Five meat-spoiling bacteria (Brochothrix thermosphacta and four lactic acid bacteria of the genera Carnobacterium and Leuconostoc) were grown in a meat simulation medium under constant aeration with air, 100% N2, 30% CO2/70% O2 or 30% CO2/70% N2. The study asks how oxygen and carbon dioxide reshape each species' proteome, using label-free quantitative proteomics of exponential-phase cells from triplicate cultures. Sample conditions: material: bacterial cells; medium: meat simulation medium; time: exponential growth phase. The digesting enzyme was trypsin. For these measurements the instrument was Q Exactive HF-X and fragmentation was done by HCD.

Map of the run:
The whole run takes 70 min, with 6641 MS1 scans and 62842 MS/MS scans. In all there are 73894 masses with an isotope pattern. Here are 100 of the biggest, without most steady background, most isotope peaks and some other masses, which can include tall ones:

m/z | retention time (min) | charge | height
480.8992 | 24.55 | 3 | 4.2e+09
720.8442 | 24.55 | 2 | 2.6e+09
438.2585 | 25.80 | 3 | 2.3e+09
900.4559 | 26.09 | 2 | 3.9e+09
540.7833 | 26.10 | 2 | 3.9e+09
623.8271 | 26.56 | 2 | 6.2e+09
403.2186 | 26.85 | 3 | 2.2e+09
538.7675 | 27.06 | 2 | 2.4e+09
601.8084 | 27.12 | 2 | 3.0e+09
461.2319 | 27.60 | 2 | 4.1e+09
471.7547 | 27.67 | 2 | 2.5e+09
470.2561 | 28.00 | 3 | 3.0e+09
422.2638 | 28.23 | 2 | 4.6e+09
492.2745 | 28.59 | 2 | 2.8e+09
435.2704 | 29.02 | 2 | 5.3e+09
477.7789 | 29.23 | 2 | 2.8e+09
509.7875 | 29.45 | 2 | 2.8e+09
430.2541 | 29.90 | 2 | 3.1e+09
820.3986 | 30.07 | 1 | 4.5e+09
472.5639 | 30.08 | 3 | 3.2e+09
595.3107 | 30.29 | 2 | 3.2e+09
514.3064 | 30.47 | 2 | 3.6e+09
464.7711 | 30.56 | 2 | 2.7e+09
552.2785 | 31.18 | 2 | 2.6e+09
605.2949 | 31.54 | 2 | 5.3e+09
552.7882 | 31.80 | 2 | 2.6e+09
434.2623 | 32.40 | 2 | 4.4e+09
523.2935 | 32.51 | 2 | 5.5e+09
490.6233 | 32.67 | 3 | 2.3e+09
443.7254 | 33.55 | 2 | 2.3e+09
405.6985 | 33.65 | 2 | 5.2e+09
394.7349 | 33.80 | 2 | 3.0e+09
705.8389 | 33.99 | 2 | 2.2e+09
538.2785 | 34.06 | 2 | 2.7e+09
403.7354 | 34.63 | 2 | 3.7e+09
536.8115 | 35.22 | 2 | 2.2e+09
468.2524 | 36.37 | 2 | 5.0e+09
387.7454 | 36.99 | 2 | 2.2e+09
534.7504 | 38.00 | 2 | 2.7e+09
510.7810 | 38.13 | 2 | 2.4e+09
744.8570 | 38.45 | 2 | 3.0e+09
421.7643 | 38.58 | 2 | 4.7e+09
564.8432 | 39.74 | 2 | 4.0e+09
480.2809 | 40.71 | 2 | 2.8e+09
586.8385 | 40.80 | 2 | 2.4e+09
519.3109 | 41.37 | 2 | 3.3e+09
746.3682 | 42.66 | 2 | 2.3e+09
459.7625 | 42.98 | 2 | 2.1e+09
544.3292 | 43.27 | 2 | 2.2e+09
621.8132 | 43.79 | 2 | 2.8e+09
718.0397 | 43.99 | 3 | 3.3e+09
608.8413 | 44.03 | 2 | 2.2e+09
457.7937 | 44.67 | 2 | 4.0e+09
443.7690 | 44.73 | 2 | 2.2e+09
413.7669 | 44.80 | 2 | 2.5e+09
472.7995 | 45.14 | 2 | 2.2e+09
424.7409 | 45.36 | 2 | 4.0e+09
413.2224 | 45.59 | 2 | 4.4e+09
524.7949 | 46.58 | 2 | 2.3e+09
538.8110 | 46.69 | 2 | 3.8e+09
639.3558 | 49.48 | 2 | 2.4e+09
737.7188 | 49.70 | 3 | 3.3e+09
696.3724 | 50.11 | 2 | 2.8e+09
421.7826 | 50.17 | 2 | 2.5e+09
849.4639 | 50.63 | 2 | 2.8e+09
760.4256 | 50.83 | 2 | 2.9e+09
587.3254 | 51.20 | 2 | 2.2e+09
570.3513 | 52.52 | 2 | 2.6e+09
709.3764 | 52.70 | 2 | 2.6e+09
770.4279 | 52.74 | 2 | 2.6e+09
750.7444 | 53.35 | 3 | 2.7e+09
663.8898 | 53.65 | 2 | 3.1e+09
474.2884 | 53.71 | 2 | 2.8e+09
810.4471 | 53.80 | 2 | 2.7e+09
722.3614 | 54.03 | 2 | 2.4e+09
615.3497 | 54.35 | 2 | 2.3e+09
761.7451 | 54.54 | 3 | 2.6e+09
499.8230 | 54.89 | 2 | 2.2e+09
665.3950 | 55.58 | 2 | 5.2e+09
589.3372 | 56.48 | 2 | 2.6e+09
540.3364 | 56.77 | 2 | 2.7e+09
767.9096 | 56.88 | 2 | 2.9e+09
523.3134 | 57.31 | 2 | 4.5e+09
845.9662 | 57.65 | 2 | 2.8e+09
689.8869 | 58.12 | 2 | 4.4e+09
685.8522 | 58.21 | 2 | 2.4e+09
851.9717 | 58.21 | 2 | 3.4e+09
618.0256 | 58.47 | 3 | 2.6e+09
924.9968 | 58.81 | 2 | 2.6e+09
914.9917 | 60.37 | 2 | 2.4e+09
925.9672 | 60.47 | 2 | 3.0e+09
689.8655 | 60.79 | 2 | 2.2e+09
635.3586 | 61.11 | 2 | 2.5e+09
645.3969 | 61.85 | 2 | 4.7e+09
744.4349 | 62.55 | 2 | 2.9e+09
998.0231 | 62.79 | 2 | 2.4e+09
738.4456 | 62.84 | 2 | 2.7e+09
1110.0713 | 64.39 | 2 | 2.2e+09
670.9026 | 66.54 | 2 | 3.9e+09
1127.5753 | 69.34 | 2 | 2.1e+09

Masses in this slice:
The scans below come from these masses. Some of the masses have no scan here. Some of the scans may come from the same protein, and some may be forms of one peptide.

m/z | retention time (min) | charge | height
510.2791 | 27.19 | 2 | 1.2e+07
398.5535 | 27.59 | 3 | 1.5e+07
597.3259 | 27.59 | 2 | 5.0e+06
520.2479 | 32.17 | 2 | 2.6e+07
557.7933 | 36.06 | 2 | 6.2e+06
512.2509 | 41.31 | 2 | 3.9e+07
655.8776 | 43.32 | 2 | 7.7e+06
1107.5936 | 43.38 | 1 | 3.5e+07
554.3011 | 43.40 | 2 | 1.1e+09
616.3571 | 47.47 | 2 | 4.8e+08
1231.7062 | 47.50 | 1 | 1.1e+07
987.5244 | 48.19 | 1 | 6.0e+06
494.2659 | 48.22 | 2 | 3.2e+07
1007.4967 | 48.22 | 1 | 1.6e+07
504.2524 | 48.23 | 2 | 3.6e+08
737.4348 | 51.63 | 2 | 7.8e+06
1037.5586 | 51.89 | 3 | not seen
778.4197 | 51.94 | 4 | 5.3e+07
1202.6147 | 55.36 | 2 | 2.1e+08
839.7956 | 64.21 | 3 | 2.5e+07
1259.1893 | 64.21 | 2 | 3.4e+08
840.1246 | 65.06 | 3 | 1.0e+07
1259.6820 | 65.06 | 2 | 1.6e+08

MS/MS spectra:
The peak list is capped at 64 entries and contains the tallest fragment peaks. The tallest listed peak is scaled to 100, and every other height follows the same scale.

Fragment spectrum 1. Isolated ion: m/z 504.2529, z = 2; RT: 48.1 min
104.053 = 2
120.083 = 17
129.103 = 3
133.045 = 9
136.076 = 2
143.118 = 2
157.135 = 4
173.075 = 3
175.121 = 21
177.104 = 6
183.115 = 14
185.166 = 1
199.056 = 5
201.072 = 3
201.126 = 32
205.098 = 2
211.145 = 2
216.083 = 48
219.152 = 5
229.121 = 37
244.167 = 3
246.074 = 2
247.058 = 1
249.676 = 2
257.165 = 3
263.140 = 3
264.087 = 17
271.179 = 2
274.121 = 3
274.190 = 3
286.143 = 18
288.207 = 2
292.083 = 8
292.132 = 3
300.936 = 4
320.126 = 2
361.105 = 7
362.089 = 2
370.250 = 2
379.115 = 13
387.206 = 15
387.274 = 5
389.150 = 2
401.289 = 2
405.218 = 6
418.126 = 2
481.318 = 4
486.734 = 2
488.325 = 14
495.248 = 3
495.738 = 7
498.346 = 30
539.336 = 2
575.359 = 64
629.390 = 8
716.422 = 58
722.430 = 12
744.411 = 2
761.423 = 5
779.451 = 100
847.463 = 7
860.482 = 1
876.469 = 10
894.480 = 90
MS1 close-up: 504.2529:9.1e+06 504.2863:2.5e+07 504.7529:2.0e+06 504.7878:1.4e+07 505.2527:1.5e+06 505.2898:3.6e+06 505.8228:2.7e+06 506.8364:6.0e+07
Ion assignments: 175.12: y1 +R | 288.21: y2 +I | 401.29: y3 +L | 498.35: y4 +P | 249.68: y4++ | 629.39: y5 +M | 716.42: y6 +S | 847.46: y7 +M | 292.08: b2 +C(+57.02)M | 379.12: b3 +S | 271.18: y2-NH3 | 481.32: y4-NH3 | 361.11: b3-H2O | 133.05: a1 | 264.09: a2 | 495.25: precursor-H2O++ | 495.74: precursor-NH3++ | 104.05: Imm-M
Putative peptide: C(+57.02)MSMPLIR
How sure: very high
Protein: Arginine deiminase (arcA, A0AAW9JM70)
Likely also present: IDGFSTLVR (2+), giving 229.12: b2 | 274.19: y2 | 286.14: b3 | 387.27: y3 | 488.33: y4 | 575.36: y5 | 722.43: y6 | 779.45: y7 | 894.48: y8

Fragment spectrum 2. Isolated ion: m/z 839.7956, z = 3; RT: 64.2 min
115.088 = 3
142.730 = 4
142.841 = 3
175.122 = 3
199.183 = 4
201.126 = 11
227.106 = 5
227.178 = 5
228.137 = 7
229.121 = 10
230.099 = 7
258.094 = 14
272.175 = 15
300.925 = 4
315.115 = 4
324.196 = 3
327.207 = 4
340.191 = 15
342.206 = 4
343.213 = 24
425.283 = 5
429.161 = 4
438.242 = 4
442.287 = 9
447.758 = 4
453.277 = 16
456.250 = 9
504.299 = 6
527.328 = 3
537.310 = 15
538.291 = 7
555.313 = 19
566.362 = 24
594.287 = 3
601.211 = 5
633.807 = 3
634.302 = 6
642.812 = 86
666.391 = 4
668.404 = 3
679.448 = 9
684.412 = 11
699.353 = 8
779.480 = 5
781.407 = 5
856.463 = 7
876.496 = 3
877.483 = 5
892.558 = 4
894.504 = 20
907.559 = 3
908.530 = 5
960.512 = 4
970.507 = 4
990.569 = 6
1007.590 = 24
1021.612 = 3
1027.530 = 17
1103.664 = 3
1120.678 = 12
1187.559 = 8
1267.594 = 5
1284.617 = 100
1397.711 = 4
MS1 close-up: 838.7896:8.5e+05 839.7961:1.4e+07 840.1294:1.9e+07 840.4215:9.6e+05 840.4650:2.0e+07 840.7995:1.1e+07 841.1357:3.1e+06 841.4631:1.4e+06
Ion assignments: 175.12: y1 +R | 272.18: y2 +P | 343.21: y3 +A | 442.29: y4 +V | 684.41: y6 +EI | 856.46: y8 +GD | 970.51: y9 +N | 1027.53: y10 +G | 1187.56: y11 +C(+57.02) | 594.29: y11++ | 1284.62: y12 +P | 642.81: y12++ | 1397.71: y13 +I | 699.35: y13++ | 229.12: b2 +EV | 342.21: b3 +L | 456.25: b4 +N | 894.50: b8 | 1007.59: b9 +I | 1120.68: b10 +L | 1267.59: y12-NH3 | 633.81: y12-H2O++ | 634.30: y12-NH3++ | 324.20: b3-H2O | 438.24: b4-H2O | 537.31: b5-H2O | 538.29: b5-NH3 | 876.50: b8-H2O | 877.48: b8-NH3 | 990.57: b9-NH3 | 201.13: a2 | 199.18: LI-CO internal | 227.11: PE internal | 227.18: LI internal | 228.14: LN internal | 230.10: PC(+57.02)-CO internal | 258.09: PC(+57.02) internal | 315.12: PC(+57.02)G internal | 327.21: VLN internal | 340.19: PEL internal | 429.16: PC(+57.02)GN internal | 453.28: PELI internal | 566.36: PELIL internal | 601.21: PC(+57.02)GNGD internal | 679.45: PELILI internal
Putative peptide: EVLNVPELILIPC(+57.02)GNGDEIVAPR
How sure: very high
Protein: Arginine deiminase (arcA, A0AAW9JM70)

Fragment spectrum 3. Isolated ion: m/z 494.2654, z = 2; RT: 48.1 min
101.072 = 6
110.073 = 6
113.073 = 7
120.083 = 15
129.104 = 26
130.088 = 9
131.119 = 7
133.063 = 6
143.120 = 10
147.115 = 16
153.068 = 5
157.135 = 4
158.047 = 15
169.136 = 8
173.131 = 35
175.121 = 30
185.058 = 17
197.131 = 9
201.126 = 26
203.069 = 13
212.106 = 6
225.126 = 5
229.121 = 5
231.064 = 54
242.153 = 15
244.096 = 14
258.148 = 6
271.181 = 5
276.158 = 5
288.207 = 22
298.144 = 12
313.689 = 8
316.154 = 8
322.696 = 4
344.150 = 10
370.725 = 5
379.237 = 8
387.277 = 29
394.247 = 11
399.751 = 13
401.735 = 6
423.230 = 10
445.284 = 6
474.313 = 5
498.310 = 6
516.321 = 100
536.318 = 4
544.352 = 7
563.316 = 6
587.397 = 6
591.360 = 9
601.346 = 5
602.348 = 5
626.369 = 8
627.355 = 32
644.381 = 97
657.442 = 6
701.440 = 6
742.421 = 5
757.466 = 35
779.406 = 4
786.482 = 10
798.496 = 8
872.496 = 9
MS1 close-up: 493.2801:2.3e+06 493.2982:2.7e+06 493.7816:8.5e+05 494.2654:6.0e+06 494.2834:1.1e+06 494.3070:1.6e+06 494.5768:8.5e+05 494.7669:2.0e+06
Ion assignments: 175.12: y1 +R | 288.21: y2 +L | 387.28: y3 +V | 516.32: y4 +E | 644.38: y5 +Q | 322.70: y5++ | 757.47: y6 +L | 379.24: y6++ | 872.50: y7 +D | 231.06: b2 +N(+0.98)D | 344.15: b3 +L | 271.18: y2-NH3 | 498.31: y4-H2O | 626.37: y5-H2O | 627.36: y5-NH3 | 313.69: y5-H2O++ | 370.73: y6-NH3++ | 203.07: a2 | 316.15: a3 | 201.13: DL-CO internal | 229.12: DL internal | 242.15: LQ internal | 101.07: Imm-Q
Putative peptide: N(+0.98)DLQEVLR
How sure: very high
Protein: Arginine deiminase (arcA, A0AAW9JM70)

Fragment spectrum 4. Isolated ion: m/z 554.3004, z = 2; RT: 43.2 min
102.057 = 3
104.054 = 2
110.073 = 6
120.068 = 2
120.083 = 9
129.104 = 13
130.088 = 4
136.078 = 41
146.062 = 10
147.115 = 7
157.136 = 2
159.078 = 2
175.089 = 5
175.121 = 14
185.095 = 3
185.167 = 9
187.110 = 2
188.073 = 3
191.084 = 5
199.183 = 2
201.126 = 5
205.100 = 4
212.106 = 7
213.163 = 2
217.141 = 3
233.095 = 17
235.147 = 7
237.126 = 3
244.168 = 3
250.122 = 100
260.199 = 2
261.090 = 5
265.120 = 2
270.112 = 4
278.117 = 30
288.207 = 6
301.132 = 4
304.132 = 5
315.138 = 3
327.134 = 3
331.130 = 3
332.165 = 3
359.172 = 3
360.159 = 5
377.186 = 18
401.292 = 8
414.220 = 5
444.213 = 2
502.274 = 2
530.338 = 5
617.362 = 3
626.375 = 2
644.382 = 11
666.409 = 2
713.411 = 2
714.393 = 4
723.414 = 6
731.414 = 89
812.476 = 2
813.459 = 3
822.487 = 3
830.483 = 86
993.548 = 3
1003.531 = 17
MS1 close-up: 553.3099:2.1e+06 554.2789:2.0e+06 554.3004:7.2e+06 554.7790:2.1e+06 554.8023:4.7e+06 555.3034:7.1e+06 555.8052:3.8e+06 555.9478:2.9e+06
Ion assignments: 175.12: y1 +R | 288.21: y2 +L | 401.29: y3 +L | 530.34: y4 +E | 644.38: y5 +N | 731.41: y6 +S | 830.48: y7 +V | 993.55: y8 +Y | 278.12: b2 +NY | 377.19: b3 +V | 626.38: y5-H2O | 714.39: y6-NH3 | 812.48: y7-H2O | 813.46: y7-NH3 | 261.09: b2-NH3 | 359.17: b3-H2O | 360.16: b3-NH3 | 250.12: a2 | 187.11: VS internal | 331.13: SNE internal | 444.21: SNEL internal | 102.06: Imm-E | 136.08: Imm-Y
Putative peptide: NYVSNELLR
How sure: very high
Protein: Arginine deiminase (arcA, A0AAW9JM70)

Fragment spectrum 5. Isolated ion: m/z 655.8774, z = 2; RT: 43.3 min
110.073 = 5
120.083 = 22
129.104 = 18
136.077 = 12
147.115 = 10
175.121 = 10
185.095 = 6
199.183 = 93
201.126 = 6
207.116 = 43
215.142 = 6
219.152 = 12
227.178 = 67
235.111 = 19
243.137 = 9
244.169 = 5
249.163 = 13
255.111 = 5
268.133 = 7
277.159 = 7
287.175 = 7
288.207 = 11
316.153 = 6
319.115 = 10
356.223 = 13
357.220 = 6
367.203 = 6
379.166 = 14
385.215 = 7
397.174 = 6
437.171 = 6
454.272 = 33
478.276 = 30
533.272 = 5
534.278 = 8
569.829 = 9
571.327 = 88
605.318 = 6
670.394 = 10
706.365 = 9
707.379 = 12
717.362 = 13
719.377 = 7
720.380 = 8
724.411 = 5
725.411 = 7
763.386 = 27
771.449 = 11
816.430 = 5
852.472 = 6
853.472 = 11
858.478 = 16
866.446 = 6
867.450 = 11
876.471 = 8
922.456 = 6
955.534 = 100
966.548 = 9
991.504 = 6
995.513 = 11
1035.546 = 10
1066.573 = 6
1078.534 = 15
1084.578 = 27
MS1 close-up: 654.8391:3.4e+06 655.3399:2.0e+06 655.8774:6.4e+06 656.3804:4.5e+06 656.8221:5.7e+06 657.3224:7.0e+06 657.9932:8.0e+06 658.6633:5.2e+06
Ion assignments: 175.12: y1 +R | 288.21: y2 +I | 571.33: y5 +PGE | 670.39: y6 +V | 771.45: y7 +T | 858.48: y8 +S | 955.53: y9 +P | 478.28: y9++ | 1084.58: y10 +E | 227.18: b2 +II | 356.22: b3 +E | 1066.57: y10-H2O | 534.28: y10-NH3++ | 199.18: a2 | 185.10: PS internal | 201.13: TV internal | 215.14: IE-CO internal | 243.14: IE internal | 385.22: PSTV internal
Putative peptide: IIEPSTVPGEIR
How sure: very high
Protein: Arginine deiminase (arcA, A0AAW9JM70)

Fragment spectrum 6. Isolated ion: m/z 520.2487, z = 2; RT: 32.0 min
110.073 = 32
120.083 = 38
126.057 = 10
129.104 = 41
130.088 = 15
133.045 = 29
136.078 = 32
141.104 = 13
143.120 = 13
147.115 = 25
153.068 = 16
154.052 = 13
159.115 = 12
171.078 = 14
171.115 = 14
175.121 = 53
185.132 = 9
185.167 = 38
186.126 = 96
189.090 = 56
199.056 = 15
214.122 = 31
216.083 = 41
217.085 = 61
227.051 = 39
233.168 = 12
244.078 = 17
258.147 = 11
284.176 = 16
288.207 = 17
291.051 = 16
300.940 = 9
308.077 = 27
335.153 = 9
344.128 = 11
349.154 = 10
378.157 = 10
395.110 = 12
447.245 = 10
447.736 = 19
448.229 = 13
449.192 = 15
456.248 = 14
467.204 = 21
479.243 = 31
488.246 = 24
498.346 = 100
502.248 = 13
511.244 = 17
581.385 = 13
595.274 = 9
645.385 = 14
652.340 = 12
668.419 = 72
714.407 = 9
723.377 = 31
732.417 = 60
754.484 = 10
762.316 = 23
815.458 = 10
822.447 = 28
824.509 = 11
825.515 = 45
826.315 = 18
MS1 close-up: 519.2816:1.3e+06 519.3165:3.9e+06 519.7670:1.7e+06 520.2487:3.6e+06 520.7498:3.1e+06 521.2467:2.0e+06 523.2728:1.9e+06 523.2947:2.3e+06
Compared with scan 1, the neutral mass is about 31.99 Da heavier. The peaks in common include scan 1's y1, y2 and y4.
Ion assignments: 175.12: y1 +R | 288.21: y2 +I | 498.35: y4 +PL | 645.39: y5 +M(+15.99) | 732.42: y6 +S | 308.08: b2 +C(+57.02)M(+15.99) | 395.11: b3 +S | 581.39: y5-CH4SO | 668.42: y6-CH4SO | 714.41: y6-H2O | 815.46: y7-CH4SO | 244.08: b2-CH4SO | 133.05: a1 | 488.25: precursor-CH4SO++ | 511.24: precursor-H2O++
Putative peptide: C(+57.02)M(+15.99)SM(+15.99)PLIR
How sure: very high
Protein: Arginine deiminase (arcA, A0AAW9JM70)

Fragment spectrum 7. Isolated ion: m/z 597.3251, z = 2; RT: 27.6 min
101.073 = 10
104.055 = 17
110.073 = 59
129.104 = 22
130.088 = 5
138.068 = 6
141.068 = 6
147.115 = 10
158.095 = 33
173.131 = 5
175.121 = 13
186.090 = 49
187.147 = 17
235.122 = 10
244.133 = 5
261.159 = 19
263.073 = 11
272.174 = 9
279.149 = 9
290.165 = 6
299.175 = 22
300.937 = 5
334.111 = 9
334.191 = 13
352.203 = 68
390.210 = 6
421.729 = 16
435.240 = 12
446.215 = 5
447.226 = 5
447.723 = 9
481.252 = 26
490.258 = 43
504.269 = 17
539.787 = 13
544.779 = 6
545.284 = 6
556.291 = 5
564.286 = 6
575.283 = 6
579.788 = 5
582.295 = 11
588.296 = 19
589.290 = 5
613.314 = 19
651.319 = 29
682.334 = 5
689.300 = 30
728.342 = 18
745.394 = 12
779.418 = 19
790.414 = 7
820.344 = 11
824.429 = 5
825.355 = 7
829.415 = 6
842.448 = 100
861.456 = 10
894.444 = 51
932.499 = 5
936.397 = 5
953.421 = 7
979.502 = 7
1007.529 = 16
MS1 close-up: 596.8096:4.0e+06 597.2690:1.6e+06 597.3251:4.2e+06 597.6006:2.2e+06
Ion assignments: 147.12: y1 +K | 261.16: y3 +GG | 447.23: y5 +AD | 575.28: y6 +Q | 745.39: y8 +GI | 842.45: y9 +P | 421.73: y9++ | 979.50: y10 +H | 490.26: y10++ | 352.20: b3 +TIH | 129.10: y1-H2O | 130.09: y1-NH3 | 244.13: y3-NH3 | 481.25: y10-H2O++ | 334.19: b3-H2O | 187.15: a2 | 235.12: HP internal | 299.18: GIQ internal | 582.30: PGIQAD internal | 101.07: Imm-Q | 110.07: Imm-H
Putative peptide: TIHPGIQADGGK
How sure: very high
Protein: Arginine deiminase (arcA, A0AAW9JM70)

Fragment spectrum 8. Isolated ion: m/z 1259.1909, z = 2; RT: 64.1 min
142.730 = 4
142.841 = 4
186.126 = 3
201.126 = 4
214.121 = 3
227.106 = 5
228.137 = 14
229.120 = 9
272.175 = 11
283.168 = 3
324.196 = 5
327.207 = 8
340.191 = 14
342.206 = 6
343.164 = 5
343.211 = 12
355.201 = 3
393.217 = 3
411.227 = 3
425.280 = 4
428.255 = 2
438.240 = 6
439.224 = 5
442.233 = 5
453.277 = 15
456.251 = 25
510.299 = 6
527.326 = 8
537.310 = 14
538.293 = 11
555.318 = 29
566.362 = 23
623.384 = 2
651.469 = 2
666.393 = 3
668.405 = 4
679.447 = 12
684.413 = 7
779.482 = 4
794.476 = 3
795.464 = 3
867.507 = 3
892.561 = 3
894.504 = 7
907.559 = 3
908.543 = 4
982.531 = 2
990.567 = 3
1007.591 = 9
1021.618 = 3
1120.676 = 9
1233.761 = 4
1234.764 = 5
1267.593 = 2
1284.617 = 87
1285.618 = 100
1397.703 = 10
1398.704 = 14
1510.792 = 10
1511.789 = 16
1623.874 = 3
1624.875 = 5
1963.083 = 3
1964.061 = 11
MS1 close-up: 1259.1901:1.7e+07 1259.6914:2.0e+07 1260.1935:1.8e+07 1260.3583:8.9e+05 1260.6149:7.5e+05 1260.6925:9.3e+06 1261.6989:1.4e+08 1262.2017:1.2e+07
The same neutral mass as scan 2, at another charge and at about the same time. Recurring here: scan 2's b8, b9, b10, y2, y3, y6, y12 and y13.
Ion assignments: 272.18: y2 +PR | 343.21: y3 +A | 684.41: y6 +EIV | 1284.62: y12 | 1397.70: y13 +I | 1510.79: y14 +L | 1623.87: y15 +I | 229.12: b2 +EV | 342.21: b3 +L | 456.25: b4 +N | 555.32: b5 +V | 894.50: b8 +PEL | 1007.59: b9 +I | 1120.68: b10 +L | 1233.76: b11 +I | 1267.59: y12-NH3 | 324.20: b3-H2O | 438.24: b4-H2O | 439.22: b4-NH3 | 537.31: b5-H2O | 538.29: b5-NH3 | 990.57: b9-NH3 | 201.13: a2 | 428.26: a4 | 527.33: a5 | 186.13: NV-CO internal | 214.12: NV internal | 227.11: PE internal | 228.14: LN internal | 327.21: VLN internal | 340.19: PEL internal | 453.28: PELI internal | 566.36: PELIL internal | 679.45: PELILI internal | 1234.76: b11 M+1 | 1285.62: y12 M+1 | 1398.70: y13 M+1 | 1511.79: y14 M+1 | 1624.88: y15 M+1
Putative peptide: EVLNVPELILIPC(+57.02)GNGDEIVAPR
How sure: very high
Protein: Arginine deiminase (arcA, A0AAW9JM70)

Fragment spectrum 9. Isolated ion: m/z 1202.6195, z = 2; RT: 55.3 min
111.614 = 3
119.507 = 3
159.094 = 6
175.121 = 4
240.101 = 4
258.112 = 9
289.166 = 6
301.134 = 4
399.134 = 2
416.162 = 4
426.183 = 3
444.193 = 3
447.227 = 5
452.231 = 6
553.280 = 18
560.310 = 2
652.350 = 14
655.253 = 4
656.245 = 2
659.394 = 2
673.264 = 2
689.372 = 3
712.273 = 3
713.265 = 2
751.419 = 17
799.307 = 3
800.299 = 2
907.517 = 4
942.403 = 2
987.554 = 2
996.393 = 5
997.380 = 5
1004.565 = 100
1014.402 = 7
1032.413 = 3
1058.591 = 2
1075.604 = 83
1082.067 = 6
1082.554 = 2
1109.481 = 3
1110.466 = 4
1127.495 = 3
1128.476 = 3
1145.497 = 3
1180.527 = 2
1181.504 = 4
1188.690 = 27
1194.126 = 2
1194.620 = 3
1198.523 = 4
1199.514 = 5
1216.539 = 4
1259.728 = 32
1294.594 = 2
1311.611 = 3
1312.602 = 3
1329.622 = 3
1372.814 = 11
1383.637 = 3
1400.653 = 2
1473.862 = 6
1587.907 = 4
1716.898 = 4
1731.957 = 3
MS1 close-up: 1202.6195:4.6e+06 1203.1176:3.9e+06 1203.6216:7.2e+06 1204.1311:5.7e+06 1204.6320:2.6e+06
Ion assignments: 175.12: y1 +R | 289.17: y2 +N | 452.23: y3 +Y | 553.28: y4 +T | 652.35: y5 +V | 751.42: y6 +V | 907.52: y8 +GV | 1004.57: y9 +P | 1075.60: y10 +A | 1188.69: y11 +I | 1259.73: y12 +A | 1372.81: y13 +L | 1473.86: y14 +T | 1587.91: y15 +N | 1731.96: y17 +GS | 258.11: b2 +EQ | 444.19: b3 +W | 673.26: b5 +ND | 1032.41: b9 | 1145.50: b10 +L | 1216.54: b11 +A | 1329.62: b12 +I | 1400.65: b13 +A | 240.10: b2-H2O | 426.18: b3-H2O | 655.25: b5-H2O | 656.25: b5-NH3 | 712.27: b6-H2O | 713.27: b6-NH3 | 799.31: b7-H2O | 800.30: b7-NH3 | 1014.40: b9-H2O | 1127.50: b10-H2O | 1128.48: b10-NH3 | 1198.52: b11-H2O | 1199.51: b11-NH3 | 1311.61: b12-H2O | 1312.60: b12-NH3 | 1383.64: b13-NH3 | 301.13: WN internal | 416.16: WND internal | 159.09: Imm-W
Putative peptide: EQWNDGSNTLAIAPGVVVTYNR
How sure: high
Protein: Arginine deiminase (arcA, A0AAW9JM70)
Likely also present: NKPTFTPNVDTGDFVIVINADK (2+), giving 447.23: y4 | 560.31: y5 | 689.37: b6 | 1716.90: y16

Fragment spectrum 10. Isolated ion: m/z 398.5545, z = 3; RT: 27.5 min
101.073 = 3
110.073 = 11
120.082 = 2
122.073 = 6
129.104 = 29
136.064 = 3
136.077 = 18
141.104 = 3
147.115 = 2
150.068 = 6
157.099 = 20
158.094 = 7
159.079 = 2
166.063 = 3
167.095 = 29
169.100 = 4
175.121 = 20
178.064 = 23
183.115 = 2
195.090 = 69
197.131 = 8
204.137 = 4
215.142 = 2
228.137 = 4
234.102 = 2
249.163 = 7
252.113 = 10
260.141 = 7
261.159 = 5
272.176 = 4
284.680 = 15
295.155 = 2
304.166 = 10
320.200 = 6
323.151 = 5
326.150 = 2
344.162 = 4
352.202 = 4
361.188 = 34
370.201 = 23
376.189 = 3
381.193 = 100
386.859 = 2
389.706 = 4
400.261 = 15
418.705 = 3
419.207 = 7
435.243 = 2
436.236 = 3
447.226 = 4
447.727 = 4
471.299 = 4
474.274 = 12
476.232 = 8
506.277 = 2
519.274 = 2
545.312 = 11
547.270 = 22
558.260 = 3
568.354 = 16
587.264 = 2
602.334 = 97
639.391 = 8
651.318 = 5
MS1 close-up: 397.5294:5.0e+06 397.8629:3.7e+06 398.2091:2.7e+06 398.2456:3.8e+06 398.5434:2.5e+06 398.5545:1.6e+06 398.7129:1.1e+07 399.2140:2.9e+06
Same neutral mass as scan 7, at another charge and at about the same time. The peaks in common include scan 7's b3, y1, y3 and y5.
Ion assignments: 147.12: y1 +K | 204.14: y2 +G | 261.16: y3 +G | 376.19: y4 +D | 447.23: y5 +A | 215.14: b2 +TI | 352.20: b3 +H | 506.28: b5 +PG | 129.10: y1-H2O | 558.26: y6-NH3 | 197.13: b2-H2O | 101.07: Imm-Q | 110.07: Imm-H
Putative peptide: TIHPGIQADGGK
How sure: high
Protein: Arginine deiminase (arcA, A0AAW9JM70)

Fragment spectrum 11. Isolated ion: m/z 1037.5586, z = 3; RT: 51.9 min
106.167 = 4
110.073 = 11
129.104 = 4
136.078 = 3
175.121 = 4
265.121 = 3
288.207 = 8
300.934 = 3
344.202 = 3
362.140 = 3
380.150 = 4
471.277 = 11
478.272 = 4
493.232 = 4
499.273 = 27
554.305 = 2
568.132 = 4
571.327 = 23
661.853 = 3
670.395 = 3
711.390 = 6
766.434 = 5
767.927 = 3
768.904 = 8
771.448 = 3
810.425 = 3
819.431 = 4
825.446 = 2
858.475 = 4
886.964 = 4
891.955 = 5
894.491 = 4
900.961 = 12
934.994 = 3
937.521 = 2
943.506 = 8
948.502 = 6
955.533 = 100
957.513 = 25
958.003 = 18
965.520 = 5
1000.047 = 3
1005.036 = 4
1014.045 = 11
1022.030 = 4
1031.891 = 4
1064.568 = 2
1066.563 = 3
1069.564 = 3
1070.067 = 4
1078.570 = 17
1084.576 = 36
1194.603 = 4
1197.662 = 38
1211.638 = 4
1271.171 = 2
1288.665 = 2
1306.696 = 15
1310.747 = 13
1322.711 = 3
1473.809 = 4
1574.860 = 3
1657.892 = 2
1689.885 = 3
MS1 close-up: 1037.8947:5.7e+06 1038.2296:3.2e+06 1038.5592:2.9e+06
Compared with scan 5, this peptide measures about 1799.91 Da heavier. The peaks in common include scan 5's y2, y5, y6, y7, y8, y9, y9++ and y10.
Ion assignments: 175.12: y1 +R | 288.21: y2 +I | 571.33: y5 +PGE | 670.40: y6 +V | 771.45: y7 +T | 858.48: y8 +S | 955.53: y9 +P | 478.27: y9++ | 1084.58: y10 +E | 1197.66: y11 +I | 1310.75: y12 +I | 1473.81: y13 +Y | 1574.86: y14 +T | 1689.89: y15 +D | 1306.70: y25++ | 499.27: b4 | 766.43: b7 +PGI | 894.49: b8 +Q | 1194.60: b12 | 1322.71: b13 +K | 661.85: b13++ | 711.39: b14++ +V | 768.90: b15++ +D | 819.43: b16++ +T | 900.96: b17++ +Y | 1014.05: b19++ +II | 1078.57: b20++ +E | 554.31: y5-NH3 | 937.52: y9-H2O | 1066.56: y10-H2O | 1064.57: y20-H2O++ | 344.20: b3-H2O | 948.50: b9-NH3 | 810.43: b16-H2O++ | 891.96: b17-H2O++ | 1005.04: b19-H2O++ | 1069.56: b20-H2O++ | 471.28: a4 | 265.12: TY internal | 362.14: DTY-H2O internal | 380.15: DTY internal | 493.23: DTYI internal | 110.07: Imm-H | 136.08: Imm-Y | 1070.07: b20-H2O++ M+1
Putative peptide: FTIHPGIQADGGKVDTYIIEPSTVPGEIR
How sure: very high
Protein: Arginine deiminase (arcA, A0AAW9JM70)

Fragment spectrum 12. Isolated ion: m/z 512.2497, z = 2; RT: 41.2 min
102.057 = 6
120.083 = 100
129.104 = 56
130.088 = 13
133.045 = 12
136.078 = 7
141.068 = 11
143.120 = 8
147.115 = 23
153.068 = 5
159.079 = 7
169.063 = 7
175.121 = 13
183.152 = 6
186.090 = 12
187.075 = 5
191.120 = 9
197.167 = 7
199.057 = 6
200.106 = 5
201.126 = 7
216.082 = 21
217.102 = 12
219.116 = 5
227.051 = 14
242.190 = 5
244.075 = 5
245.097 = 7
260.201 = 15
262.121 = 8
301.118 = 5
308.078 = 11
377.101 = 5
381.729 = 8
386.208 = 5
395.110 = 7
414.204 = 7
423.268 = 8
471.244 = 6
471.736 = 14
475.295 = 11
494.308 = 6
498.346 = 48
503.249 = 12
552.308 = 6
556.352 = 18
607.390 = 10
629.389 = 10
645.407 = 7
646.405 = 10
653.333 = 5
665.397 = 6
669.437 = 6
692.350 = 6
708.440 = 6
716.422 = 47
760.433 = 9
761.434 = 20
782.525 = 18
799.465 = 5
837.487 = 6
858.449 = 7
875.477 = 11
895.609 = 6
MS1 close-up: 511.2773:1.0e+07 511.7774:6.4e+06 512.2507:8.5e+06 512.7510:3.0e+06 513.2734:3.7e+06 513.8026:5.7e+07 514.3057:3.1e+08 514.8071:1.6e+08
Compared with scan 6, the neutral mass is about 16.00 Da lighter. Recurring here: that scan's b2, b3, y1 and y4. Shifted by that mass: that scan's y5 to 629.39, y6 to 716.42.
Ion assignments: 175.12: y1 +R | 498.35: y4 +PLI | 629.39: y5 +M | 716.42: y6 +S | 308.08: b2 +C(+57.02)M(+15.99) | 395.11: b3 +S | 799.47: y7-CH4SO | 377.10: b3-H2O | 133.05: a1 | 503.25: precursor-H2O++
Putative peptide: C(+57.02)M(+15.99)SMPLIR
How sure: very high
Protein: Arginine deiminase (arcA, A0AAW9JM70)
Likely also present: ANETLAYLK (2+), giving 147.12: y1 | 186.09: b2 | 260.20: y2 | 423.27: y3 | 607.39: y5 | 708.44: y6 | 837.49: y7

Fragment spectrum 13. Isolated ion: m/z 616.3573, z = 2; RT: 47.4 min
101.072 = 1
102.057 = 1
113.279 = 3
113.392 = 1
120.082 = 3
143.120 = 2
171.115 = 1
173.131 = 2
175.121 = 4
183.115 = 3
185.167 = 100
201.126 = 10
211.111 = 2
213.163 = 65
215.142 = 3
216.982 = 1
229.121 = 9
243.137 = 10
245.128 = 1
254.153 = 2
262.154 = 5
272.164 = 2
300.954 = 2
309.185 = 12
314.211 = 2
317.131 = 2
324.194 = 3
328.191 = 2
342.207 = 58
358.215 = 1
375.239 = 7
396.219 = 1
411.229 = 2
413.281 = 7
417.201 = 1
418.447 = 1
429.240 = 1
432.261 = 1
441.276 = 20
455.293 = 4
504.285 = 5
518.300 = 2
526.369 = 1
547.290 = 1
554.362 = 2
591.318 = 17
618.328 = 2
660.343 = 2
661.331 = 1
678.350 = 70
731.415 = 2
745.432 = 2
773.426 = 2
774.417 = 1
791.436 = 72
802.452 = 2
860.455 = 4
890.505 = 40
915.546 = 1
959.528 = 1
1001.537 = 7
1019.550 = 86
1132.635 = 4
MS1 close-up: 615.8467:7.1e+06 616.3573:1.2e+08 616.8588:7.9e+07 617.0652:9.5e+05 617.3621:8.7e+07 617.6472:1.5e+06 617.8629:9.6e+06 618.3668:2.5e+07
Ion assignments: 175.12: y1 +R | 262.15: y2 +S | 375.24: y3 +L | 504.29: y4 +E | 591.32: y5 +S | 678.35: y6 +S | 791.44: y7 +I | 396.22: y7++ | 890.51: y8 +V | 1019.55: y9 +E | 1132.64: y10 +I | 213.16: b2 +VI | 342.21: b3 +E | 441.28: b4 +V | 554.36: b5 +I | 245.13: y2-NH3 | 358.22: y3-NH3 | 660.34: y6-H2O | 773.43: y7-H2O | 774.42: y7-NH3 | 1001.54: y9-H2O | 324.19: b3-H2O | 185.17: a2 | 314.21: a3 | 413.28: a4 | 526.37: a5 | 173.13: IS-CO internal | 183.12: IS-H2O internal | 201.13: IS internal | 211.11: EV-H2O internal | 215.14: IE-CO internal | 229.12: EV internal | 243.14: IE internal | 417.20: ISSE internal | 429.24: EVIS internal | 455.29: IEVI internal | 102.06: Imm-E
Putative peptide: VIEVISSELSR
How sure: very high
Protein: Arginine deiminase (arcA, A0AAW9JM70)
Likely also present: GLTVDQVTELR (2+), giving 171.12: b2 | 272.16: b3 | 518.30: y4 | 745.43: y6 | 860.46: y7 | 959.53: y8

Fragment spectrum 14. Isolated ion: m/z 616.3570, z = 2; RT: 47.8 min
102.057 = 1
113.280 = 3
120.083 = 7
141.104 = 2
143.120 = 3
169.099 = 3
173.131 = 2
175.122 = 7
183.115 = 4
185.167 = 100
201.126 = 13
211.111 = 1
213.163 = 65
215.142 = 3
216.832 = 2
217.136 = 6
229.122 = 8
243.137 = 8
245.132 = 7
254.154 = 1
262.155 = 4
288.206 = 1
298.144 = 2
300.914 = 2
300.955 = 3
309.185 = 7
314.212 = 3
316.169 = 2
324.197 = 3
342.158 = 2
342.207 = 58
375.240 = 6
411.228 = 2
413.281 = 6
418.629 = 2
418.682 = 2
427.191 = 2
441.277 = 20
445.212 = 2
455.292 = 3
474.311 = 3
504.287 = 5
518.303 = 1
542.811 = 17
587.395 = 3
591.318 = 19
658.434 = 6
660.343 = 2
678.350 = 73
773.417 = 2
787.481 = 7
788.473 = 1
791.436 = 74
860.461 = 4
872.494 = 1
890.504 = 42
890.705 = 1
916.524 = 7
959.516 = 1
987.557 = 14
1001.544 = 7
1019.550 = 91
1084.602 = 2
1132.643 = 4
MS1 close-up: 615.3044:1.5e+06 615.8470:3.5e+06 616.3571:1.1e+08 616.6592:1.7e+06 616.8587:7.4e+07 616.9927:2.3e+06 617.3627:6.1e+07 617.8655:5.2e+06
Same precursor as scan 13 and at about the same time. Shared peaks include that scan's y3, y4, y5, y6, y7, y8, y9 and y10.
Ion assignments: 175.12: y1 +R | 262.16: y2 +S | 375.24: y3 +L | 504.29: y4 +E | 591.32: y5 +S | 678.35: y6 +S | 791.44: y7 +I | 890.50: y8 +V | 1019.55: y9 +E | 1132.64: y10 +I | 213.16: b2 +VI | 342.21: b3 +E | 441.28: b4 +V | 660.34: y6-H2O | 872.49: y8-H2O | 1001.54: y9-H2O | 324.20: b3-H2O | 185.17: a2 | 314.21: a3 | 413.28: a4 | 173.13: IS-CO internal | 183.12: IS-H2O internal | 201.13: IS internal | 211.11: EV-H2O internal | 215.14: IE-CO internal | 229.12: EV internal | 243.14: IE internal | 455.29: IEVI internal | 102.06: Imm-E
Putative peptide: VIEVISSELSR
How sure: very high
Protein: Arginine deiminase (arcA, A0AAW9JM70)

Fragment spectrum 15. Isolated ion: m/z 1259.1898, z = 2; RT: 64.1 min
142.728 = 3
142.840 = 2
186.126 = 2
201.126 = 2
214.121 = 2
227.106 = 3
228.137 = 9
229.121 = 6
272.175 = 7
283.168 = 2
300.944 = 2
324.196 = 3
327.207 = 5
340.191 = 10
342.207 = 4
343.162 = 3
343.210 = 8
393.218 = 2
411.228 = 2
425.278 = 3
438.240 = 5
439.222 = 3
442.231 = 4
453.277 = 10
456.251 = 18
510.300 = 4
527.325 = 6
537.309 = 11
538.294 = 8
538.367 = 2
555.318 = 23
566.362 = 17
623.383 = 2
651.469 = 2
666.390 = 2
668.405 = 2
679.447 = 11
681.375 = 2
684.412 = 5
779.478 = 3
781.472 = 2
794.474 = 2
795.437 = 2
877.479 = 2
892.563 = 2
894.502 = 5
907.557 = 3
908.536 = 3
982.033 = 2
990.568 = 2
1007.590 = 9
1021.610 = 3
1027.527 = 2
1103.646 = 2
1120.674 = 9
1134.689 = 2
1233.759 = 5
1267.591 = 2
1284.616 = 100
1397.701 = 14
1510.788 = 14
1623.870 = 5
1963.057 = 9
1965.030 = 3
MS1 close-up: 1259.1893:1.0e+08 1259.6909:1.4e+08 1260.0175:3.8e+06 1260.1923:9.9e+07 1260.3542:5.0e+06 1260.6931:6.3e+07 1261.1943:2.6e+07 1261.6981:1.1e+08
The same neutral mass as scan 2, at another charge and at about the same time. The peaks in common include scan 2's b9, b10, y2, y3, y6, y10, y12 and y13.
Ion assignments: 272.18: y2 +PR | 343.21: y3 +A | 684.41: y6 +EIV | 1027.53: y10 | 1284.62: y12 +PC(+57.02) | 1397.70: y13 +I | 1510.79: y14 +L | 1623.87: y15 +I | 1963.06: y18 +PEL | 982.03: y18++ | 229.12: b2 +EV | 342.21: b3 +L | 456.25: b4 +N | 555.32: b5 +V | 894.50: b8 +PEL | 1007.59: b9 +I | 1120.67: b10 +L | 1233.76: b11 +I | 1267.59: y12-NH3 | 324.20: b3-H2O | 438.24: b4-H2O | 439.22: b4-NH3 | 537.31: b5-H2O | 538.29: b5-NH3 | 877.48: b8-NH3 | 990.57: b9-NH3 | 1103.65: b10-NH3 | 201.13: a2 | 527.33: a5 | 186.13: NV-CO internal | 214.12: NV internal | 227.11: PE internal | 228.14: LN internal | 327.21: VLN internal | 340.19: PEL internal | 453.28: PELI internal | 566.36: PELIL internal | 679.45: PELILI internal
Putative peptide: EVLNVPELILIPC(+57.02)GNGDEIVAPR
How sure: very high
Protein: Arginine deiminase (arcA, A0AAW9JM70)

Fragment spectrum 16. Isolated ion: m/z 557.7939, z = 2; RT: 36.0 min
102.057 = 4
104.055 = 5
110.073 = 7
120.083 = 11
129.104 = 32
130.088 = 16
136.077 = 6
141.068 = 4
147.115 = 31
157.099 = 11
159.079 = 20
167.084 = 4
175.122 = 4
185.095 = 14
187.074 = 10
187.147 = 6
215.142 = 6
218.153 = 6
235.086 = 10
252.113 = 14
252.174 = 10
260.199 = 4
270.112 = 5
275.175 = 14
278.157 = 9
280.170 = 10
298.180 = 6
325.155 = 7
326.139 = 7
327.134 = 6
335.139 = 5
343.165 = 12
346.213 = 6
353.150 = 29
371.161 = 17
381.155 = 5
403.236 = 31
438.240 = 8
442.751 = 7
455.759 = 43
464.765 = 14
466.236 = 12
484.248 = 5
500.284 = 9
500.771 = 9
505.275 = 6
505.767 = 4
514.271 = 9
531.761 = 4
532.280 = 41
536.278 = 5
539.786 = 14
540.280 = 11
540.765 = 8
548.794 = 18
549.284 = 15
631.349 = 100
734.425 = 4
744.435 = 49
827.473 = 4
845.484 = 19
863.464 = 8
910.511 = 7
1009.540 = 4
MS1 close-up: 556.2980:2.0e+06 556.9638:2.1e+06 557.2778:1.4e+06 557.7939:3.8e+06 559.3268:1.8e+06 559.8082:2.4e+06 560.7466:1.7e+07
Ion assignments: 147.12: y1 +K | 278.16: y2 +M | 734.43: y6 | 863.46: y7 +E | 500.77: y8++ +H | 252.11: b2 +NH | 381.16: b3 +E | 129.10: y1-H2O | 130.09: y1-NH3 | 235.09: b2-NH3 | 549.28: precursor-NH3++ | 102.06: Imm-E | 104.06: Imm-M | 110.07: Imm-H
Putative peptide: NHEIETLMK
How sure: high
Protein: GntR family transcriptional regulator (RAK27_08400, A0AAW9K1E1)

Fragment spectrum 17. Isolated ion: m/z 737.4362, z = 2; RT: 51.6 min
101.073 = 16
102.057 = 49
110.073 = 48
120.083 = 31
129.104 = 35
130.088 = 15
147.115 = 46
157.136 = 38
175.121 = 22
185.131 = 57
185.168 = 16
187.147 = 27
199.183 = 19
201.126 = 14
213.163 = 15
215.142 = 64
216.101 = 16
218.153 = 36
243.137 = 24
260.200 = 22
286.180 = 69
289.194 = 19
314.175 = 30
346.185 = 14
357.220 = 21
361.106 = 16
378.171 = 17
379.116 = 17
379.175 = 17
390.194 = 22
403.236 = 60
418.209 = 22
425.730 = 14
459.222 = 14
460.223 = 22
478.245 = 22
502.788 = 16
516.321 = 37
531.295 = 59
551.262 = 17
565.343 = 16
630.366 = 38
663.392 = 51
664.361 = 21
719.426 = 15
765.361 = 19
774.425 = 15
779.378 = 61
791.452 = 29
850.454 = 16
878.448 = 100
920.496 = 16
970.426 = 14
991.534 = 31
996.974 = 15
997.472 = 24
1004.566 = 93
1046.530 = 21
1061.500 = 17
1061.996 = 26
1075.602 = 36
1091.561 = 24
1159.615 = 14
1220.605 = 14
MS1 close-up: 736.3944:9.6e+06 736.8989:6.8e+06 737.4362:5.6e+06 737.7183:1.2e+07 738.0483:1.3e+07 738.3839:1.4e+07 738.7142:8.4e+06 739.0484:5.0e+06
Against scan 9, the neutral mass is about 930.37 Da lighter. The peaks in common include scan 9's y1, y9 and y10. Shifted by that mass: that scan's b11 to 286.18 (b3 here).
Ion assignments: 175.12: y1 +R | 1004.57: y9 | 502.79: y9++ | 1075.60: y10 +A | 630.37: y12++ +AI | 215.14: b2 +TL | 286.18: b3 +A | 187.15: a2
Putative peptide: TLAIAPGVVVTYNR
How sure: moderate
Protein: Arginine deiminase (arcA, A0AAW9JM70), if the peptide is right

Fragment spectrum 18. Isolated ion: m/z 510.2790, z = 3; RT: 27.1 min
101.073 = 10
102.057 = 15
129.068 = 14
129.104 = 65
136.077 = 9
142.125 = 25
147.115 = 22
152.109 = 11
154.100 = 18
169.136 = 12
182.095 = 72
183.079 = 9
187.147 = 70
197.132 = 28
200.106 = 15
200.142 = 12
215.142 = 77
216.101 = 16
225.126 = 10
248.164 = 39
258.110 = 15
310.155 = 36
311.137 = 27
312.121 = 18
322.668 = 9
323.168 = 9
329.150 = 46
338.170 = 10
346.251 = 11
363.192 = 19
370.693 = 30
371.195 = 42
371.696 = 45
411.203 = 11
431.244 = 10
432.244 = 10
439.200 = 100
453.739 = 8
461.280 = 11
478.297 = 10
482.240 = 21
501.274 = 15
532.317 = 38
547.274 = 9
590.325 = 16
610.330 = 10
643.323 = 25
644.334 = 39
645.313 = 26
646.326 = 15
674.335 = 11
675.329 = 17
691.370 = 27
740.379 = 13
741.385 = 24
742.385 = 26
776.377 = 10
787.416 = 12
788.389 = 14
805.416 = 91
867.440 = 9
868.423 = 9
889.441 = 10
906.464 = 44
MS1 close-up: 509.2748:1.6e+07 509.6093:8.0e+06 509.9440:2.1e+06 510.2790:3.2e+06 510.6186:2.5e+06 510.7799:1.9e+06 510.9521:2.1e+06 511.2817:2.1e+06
Ion assignments: 547.27: y5 | 322.67: y6++ +P | 644.33: b6 | 216.10: y4-NH3++ | 740.38: y7-NH3
Putative peptide: VTLNSEQLPVDGTR
How sure: low
Protein: Amino acid ABC transporter ATP-binding protein (KII88_03190, A0AB35FYW8, Leuconostoc gelidum), if the peptide is right

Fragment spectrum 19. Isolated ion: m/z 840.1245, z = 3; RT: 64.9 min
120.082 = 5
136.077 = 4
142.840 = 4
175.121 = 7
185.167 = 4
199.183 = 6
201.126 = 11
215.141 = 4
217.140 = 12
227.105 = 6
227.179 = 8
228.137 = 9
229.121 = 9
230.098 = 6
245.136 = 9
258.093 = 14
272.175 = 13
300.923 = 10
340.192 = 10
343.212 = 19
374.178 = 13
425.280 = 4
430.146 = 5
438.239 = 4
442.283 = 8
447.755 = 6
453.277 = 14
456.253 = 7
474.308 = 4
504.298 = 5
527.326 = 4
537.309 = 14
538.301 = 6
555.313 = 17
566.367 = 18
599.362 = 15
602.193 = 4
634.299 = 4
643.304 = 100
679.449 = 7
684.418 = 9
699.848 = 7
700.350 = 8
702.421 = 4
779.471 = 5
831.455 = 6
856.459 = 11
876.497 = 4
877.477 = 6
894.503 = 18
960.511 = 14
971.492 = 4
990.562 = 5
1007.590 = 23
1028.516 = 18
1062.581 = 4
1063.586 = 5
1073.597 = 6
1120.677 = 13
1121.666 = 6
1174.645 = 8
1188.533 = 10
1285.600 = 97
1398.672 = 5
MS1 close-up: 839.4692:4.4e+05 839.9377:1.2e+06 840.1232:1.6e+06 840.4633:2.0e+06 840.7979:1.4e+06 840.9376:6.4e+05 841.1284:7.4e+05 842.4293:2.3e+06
Compared with scan 8, this peptide measures about 0.98 Da heavier. Recurring here: scan 8's b2, b4, b8, b9, b10, y2, y3 and y6. Shifted by that mass: scan 8's y12 to 1285.60.
Ion assignments: 175.12: y1 +R | 272.18: y2 +P | 343.21: y3 +A | 442.28: y4 +V | 684.42: y6 +EI | 856.46: y8 +GD | 971.49: y9 +N(+0.98) | 1028.52: y10 +G | 1285.60: y12 +PC(+57.02) | 643.30: y12++ | 699.85: y13++ +I | 229.12: b2 +EV | 456.25: b4 +LN | 894.50: b8 | 1007.59: b9 +I | 1120.68: b10 +L | 634.30: y12-H2O++ | 438.24: b4-H2O | 537.31: b5-H2O | 876.50: b8-H2O | 877.48: b8-NH3 | 990.56: b9-NH3 | 201.13: a2 | 199.18: LI-CO internal | 227.11: PE internal | 227.18: LI internal | 228.14: LN internal | 230.10: PC(+57.02)-CO internal | 258.09: PC(+57.02) internal | 340.19: PEL internal | 430.15: PC(+57.02)GN(+0.98) internal | 453.28: PELI internal | 602.19: PC(+57.02)GN(+0.98)GD internal | 679.45: PELILI internal | 700.35: y13++ M+1
Putative peptide: EVLNVPELILIPC(+57.02)GN(+0.98)GDEIVAPR
How sure: very high
Protein: Arginine deiminase (arcA, A0AAW9JM70)

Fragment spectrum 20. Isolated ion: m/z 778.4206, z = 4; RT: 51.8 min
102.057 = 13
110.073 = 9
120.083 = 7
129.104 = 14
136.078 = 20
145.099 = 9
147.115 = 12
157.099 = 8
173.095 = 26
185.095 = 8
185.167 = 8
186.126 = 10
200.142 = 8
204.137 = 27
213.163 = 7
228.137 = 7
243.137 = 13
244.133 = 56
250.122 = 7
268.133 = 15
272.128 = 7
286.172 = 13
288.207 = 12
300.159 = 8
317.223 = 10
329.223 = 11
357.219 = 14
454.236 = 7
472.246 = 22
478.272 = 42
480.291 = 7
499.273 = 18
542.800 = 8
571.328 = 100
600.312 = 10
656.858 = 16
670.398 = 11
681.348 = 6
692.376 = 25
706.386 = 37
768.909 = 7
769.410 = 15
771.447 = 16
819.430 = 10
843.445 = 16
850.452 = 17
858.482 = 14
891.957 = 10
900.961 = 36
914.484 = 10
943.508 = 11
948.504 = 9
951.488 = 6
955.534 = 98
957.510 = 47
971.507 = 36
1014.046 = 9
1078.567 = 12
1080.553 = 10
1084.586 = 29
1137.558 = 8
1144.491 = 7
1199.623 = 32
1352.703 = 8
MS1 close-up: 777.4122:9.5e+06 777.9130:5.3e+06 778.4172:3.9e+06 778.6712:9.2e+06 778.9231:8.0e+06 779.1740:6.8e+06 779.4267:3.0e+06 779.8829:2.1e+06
The same neutral mass as scan 11, at another charge and at about the same time. The peaks in common include that scan's y2, y5, y6, y7, y8, y9, y9++ and y10.
Ion assignments: 288.21: y2 +IR | 571.33: y5 +PGE | 670.40: y6 +V | 771.45: y7 +T | 858.48: y8 +S | 955.53: y9 +P | 478.27: y9++ | 1084.59: y10 +E | 499.27: b4 | 1080.55: b10 | 768.91: b15++ | 819.43: b16++ +T | 900.96: b17++ +Y | 957.51: b18++ +I | 1014.05: b19++ +I | 1078.57: b20++ +E | 948.50: b9-NH3 | 891.96: b17-H2O++ | 185.10: PS internal | 186.13: GK internal | 243.14: IE internal | 300.16: GEI internal | 102.06: Imm-E | 110.07: Imm-H | 120.08: Imm-F | 136.08: Imm-Y
Putative peptide: FTIHPGIQADGGKVDTYIIEPSTVPGEIR
How sure: very high
Protein: Arginine deiminase (arcA, A0AAW9JM70)
Likely also present: GVDFGEGNVFQQMK (2+), giving 147.12: y1 | 157.10: b2 | 272.13: b3 | 681.35: y5 | 951.49: y8 | 1137.56: y10

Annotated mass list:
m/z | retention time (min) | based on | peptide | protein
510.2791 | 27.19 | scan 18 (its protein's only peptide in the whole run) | VTLNSEQLPVDGTR (uncertain) | Amino acid ABC transporter ATP-binding protein (A0AB35FYW8), if the peptide is right (rests on one peptide)
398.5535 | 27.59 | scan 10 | TIHPGIQADGGK | arcA
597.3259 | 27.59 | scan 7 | TIHPGIQADGGK | arcA
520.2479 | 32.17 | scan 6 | C(+57.02)M(+15.99)SM(+15.99)PLIR | arcA
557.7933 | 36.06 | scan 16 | NHEIETLMK | GntR family transcriptional regulator (A0AAW9K1E1)
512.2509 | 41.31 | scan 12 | C(+57.02)M(+15.99)SMPLIR | arcA
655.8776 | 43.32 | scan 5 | IIEPSTVPGEIR | arcA
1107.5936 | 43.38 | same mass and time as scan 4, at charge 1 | NYVSNELLR | arcA
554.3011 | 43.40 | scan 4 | NYVSNELLR | arcA
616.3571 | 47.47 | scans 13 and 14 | VIEVISSELSR | arcA
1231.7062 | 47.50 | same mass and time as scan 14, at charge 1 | VIEVISSELSR | arcA
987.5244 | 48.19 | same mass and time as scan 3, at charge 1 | N(+0.98)DLQEVLR | arcA
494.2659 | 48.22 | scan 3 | N(+0.98)DLQEVLR | arcA
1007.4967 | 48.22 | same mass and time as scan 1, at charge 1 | C(+57.02)MSMPLIR | arcA
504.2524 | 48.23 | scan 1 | C(+57.02)MSMPLIR | arcA
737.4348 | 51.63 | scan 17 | TLAIAPGVVVTYNR (uncertain) | arcA, if the peptide is right
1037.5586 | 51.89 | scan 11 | FTIHPGIQADGGKVDTYIIEPSTVPGEIR | arcA
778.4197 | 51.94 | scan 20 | FTIHPGIQADGGKVDTYIIEPSTVPGEIR | arcA
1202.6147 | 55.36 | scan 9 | EQWNDGSNTLAIAPGVVVTYNR | arcA
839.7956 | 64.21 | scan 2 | EVLNVPELILIPC(+57.02)GNGDEIVAPR | arcA
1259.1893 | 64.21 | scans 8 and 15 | EVLNVPELILIPC(+57.02)GNGDEIVAPR | arcA
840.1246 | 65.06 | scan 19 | EVLNVPELILIPC(+57.02)GN(+0.98)GDEIVAPR | arcA
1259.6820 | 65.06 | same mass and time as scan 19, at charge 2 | EVLNVPELILIPC(+57.02)GN(+0.98)GDEIVAPR | arcA

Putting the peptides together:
- Scans 1, 2, 3, 4, 5, 6, 7, 8, 9, 10, 11, 12, 13, 14, 15, 19 and 20: 9 peptides of Arginine deiminase (arcA, A0AAW9JM70). These scans cover residues 283-311, 316-377, 383-393 and 400-407 of its 412 residues. Scan 17 may belong here too.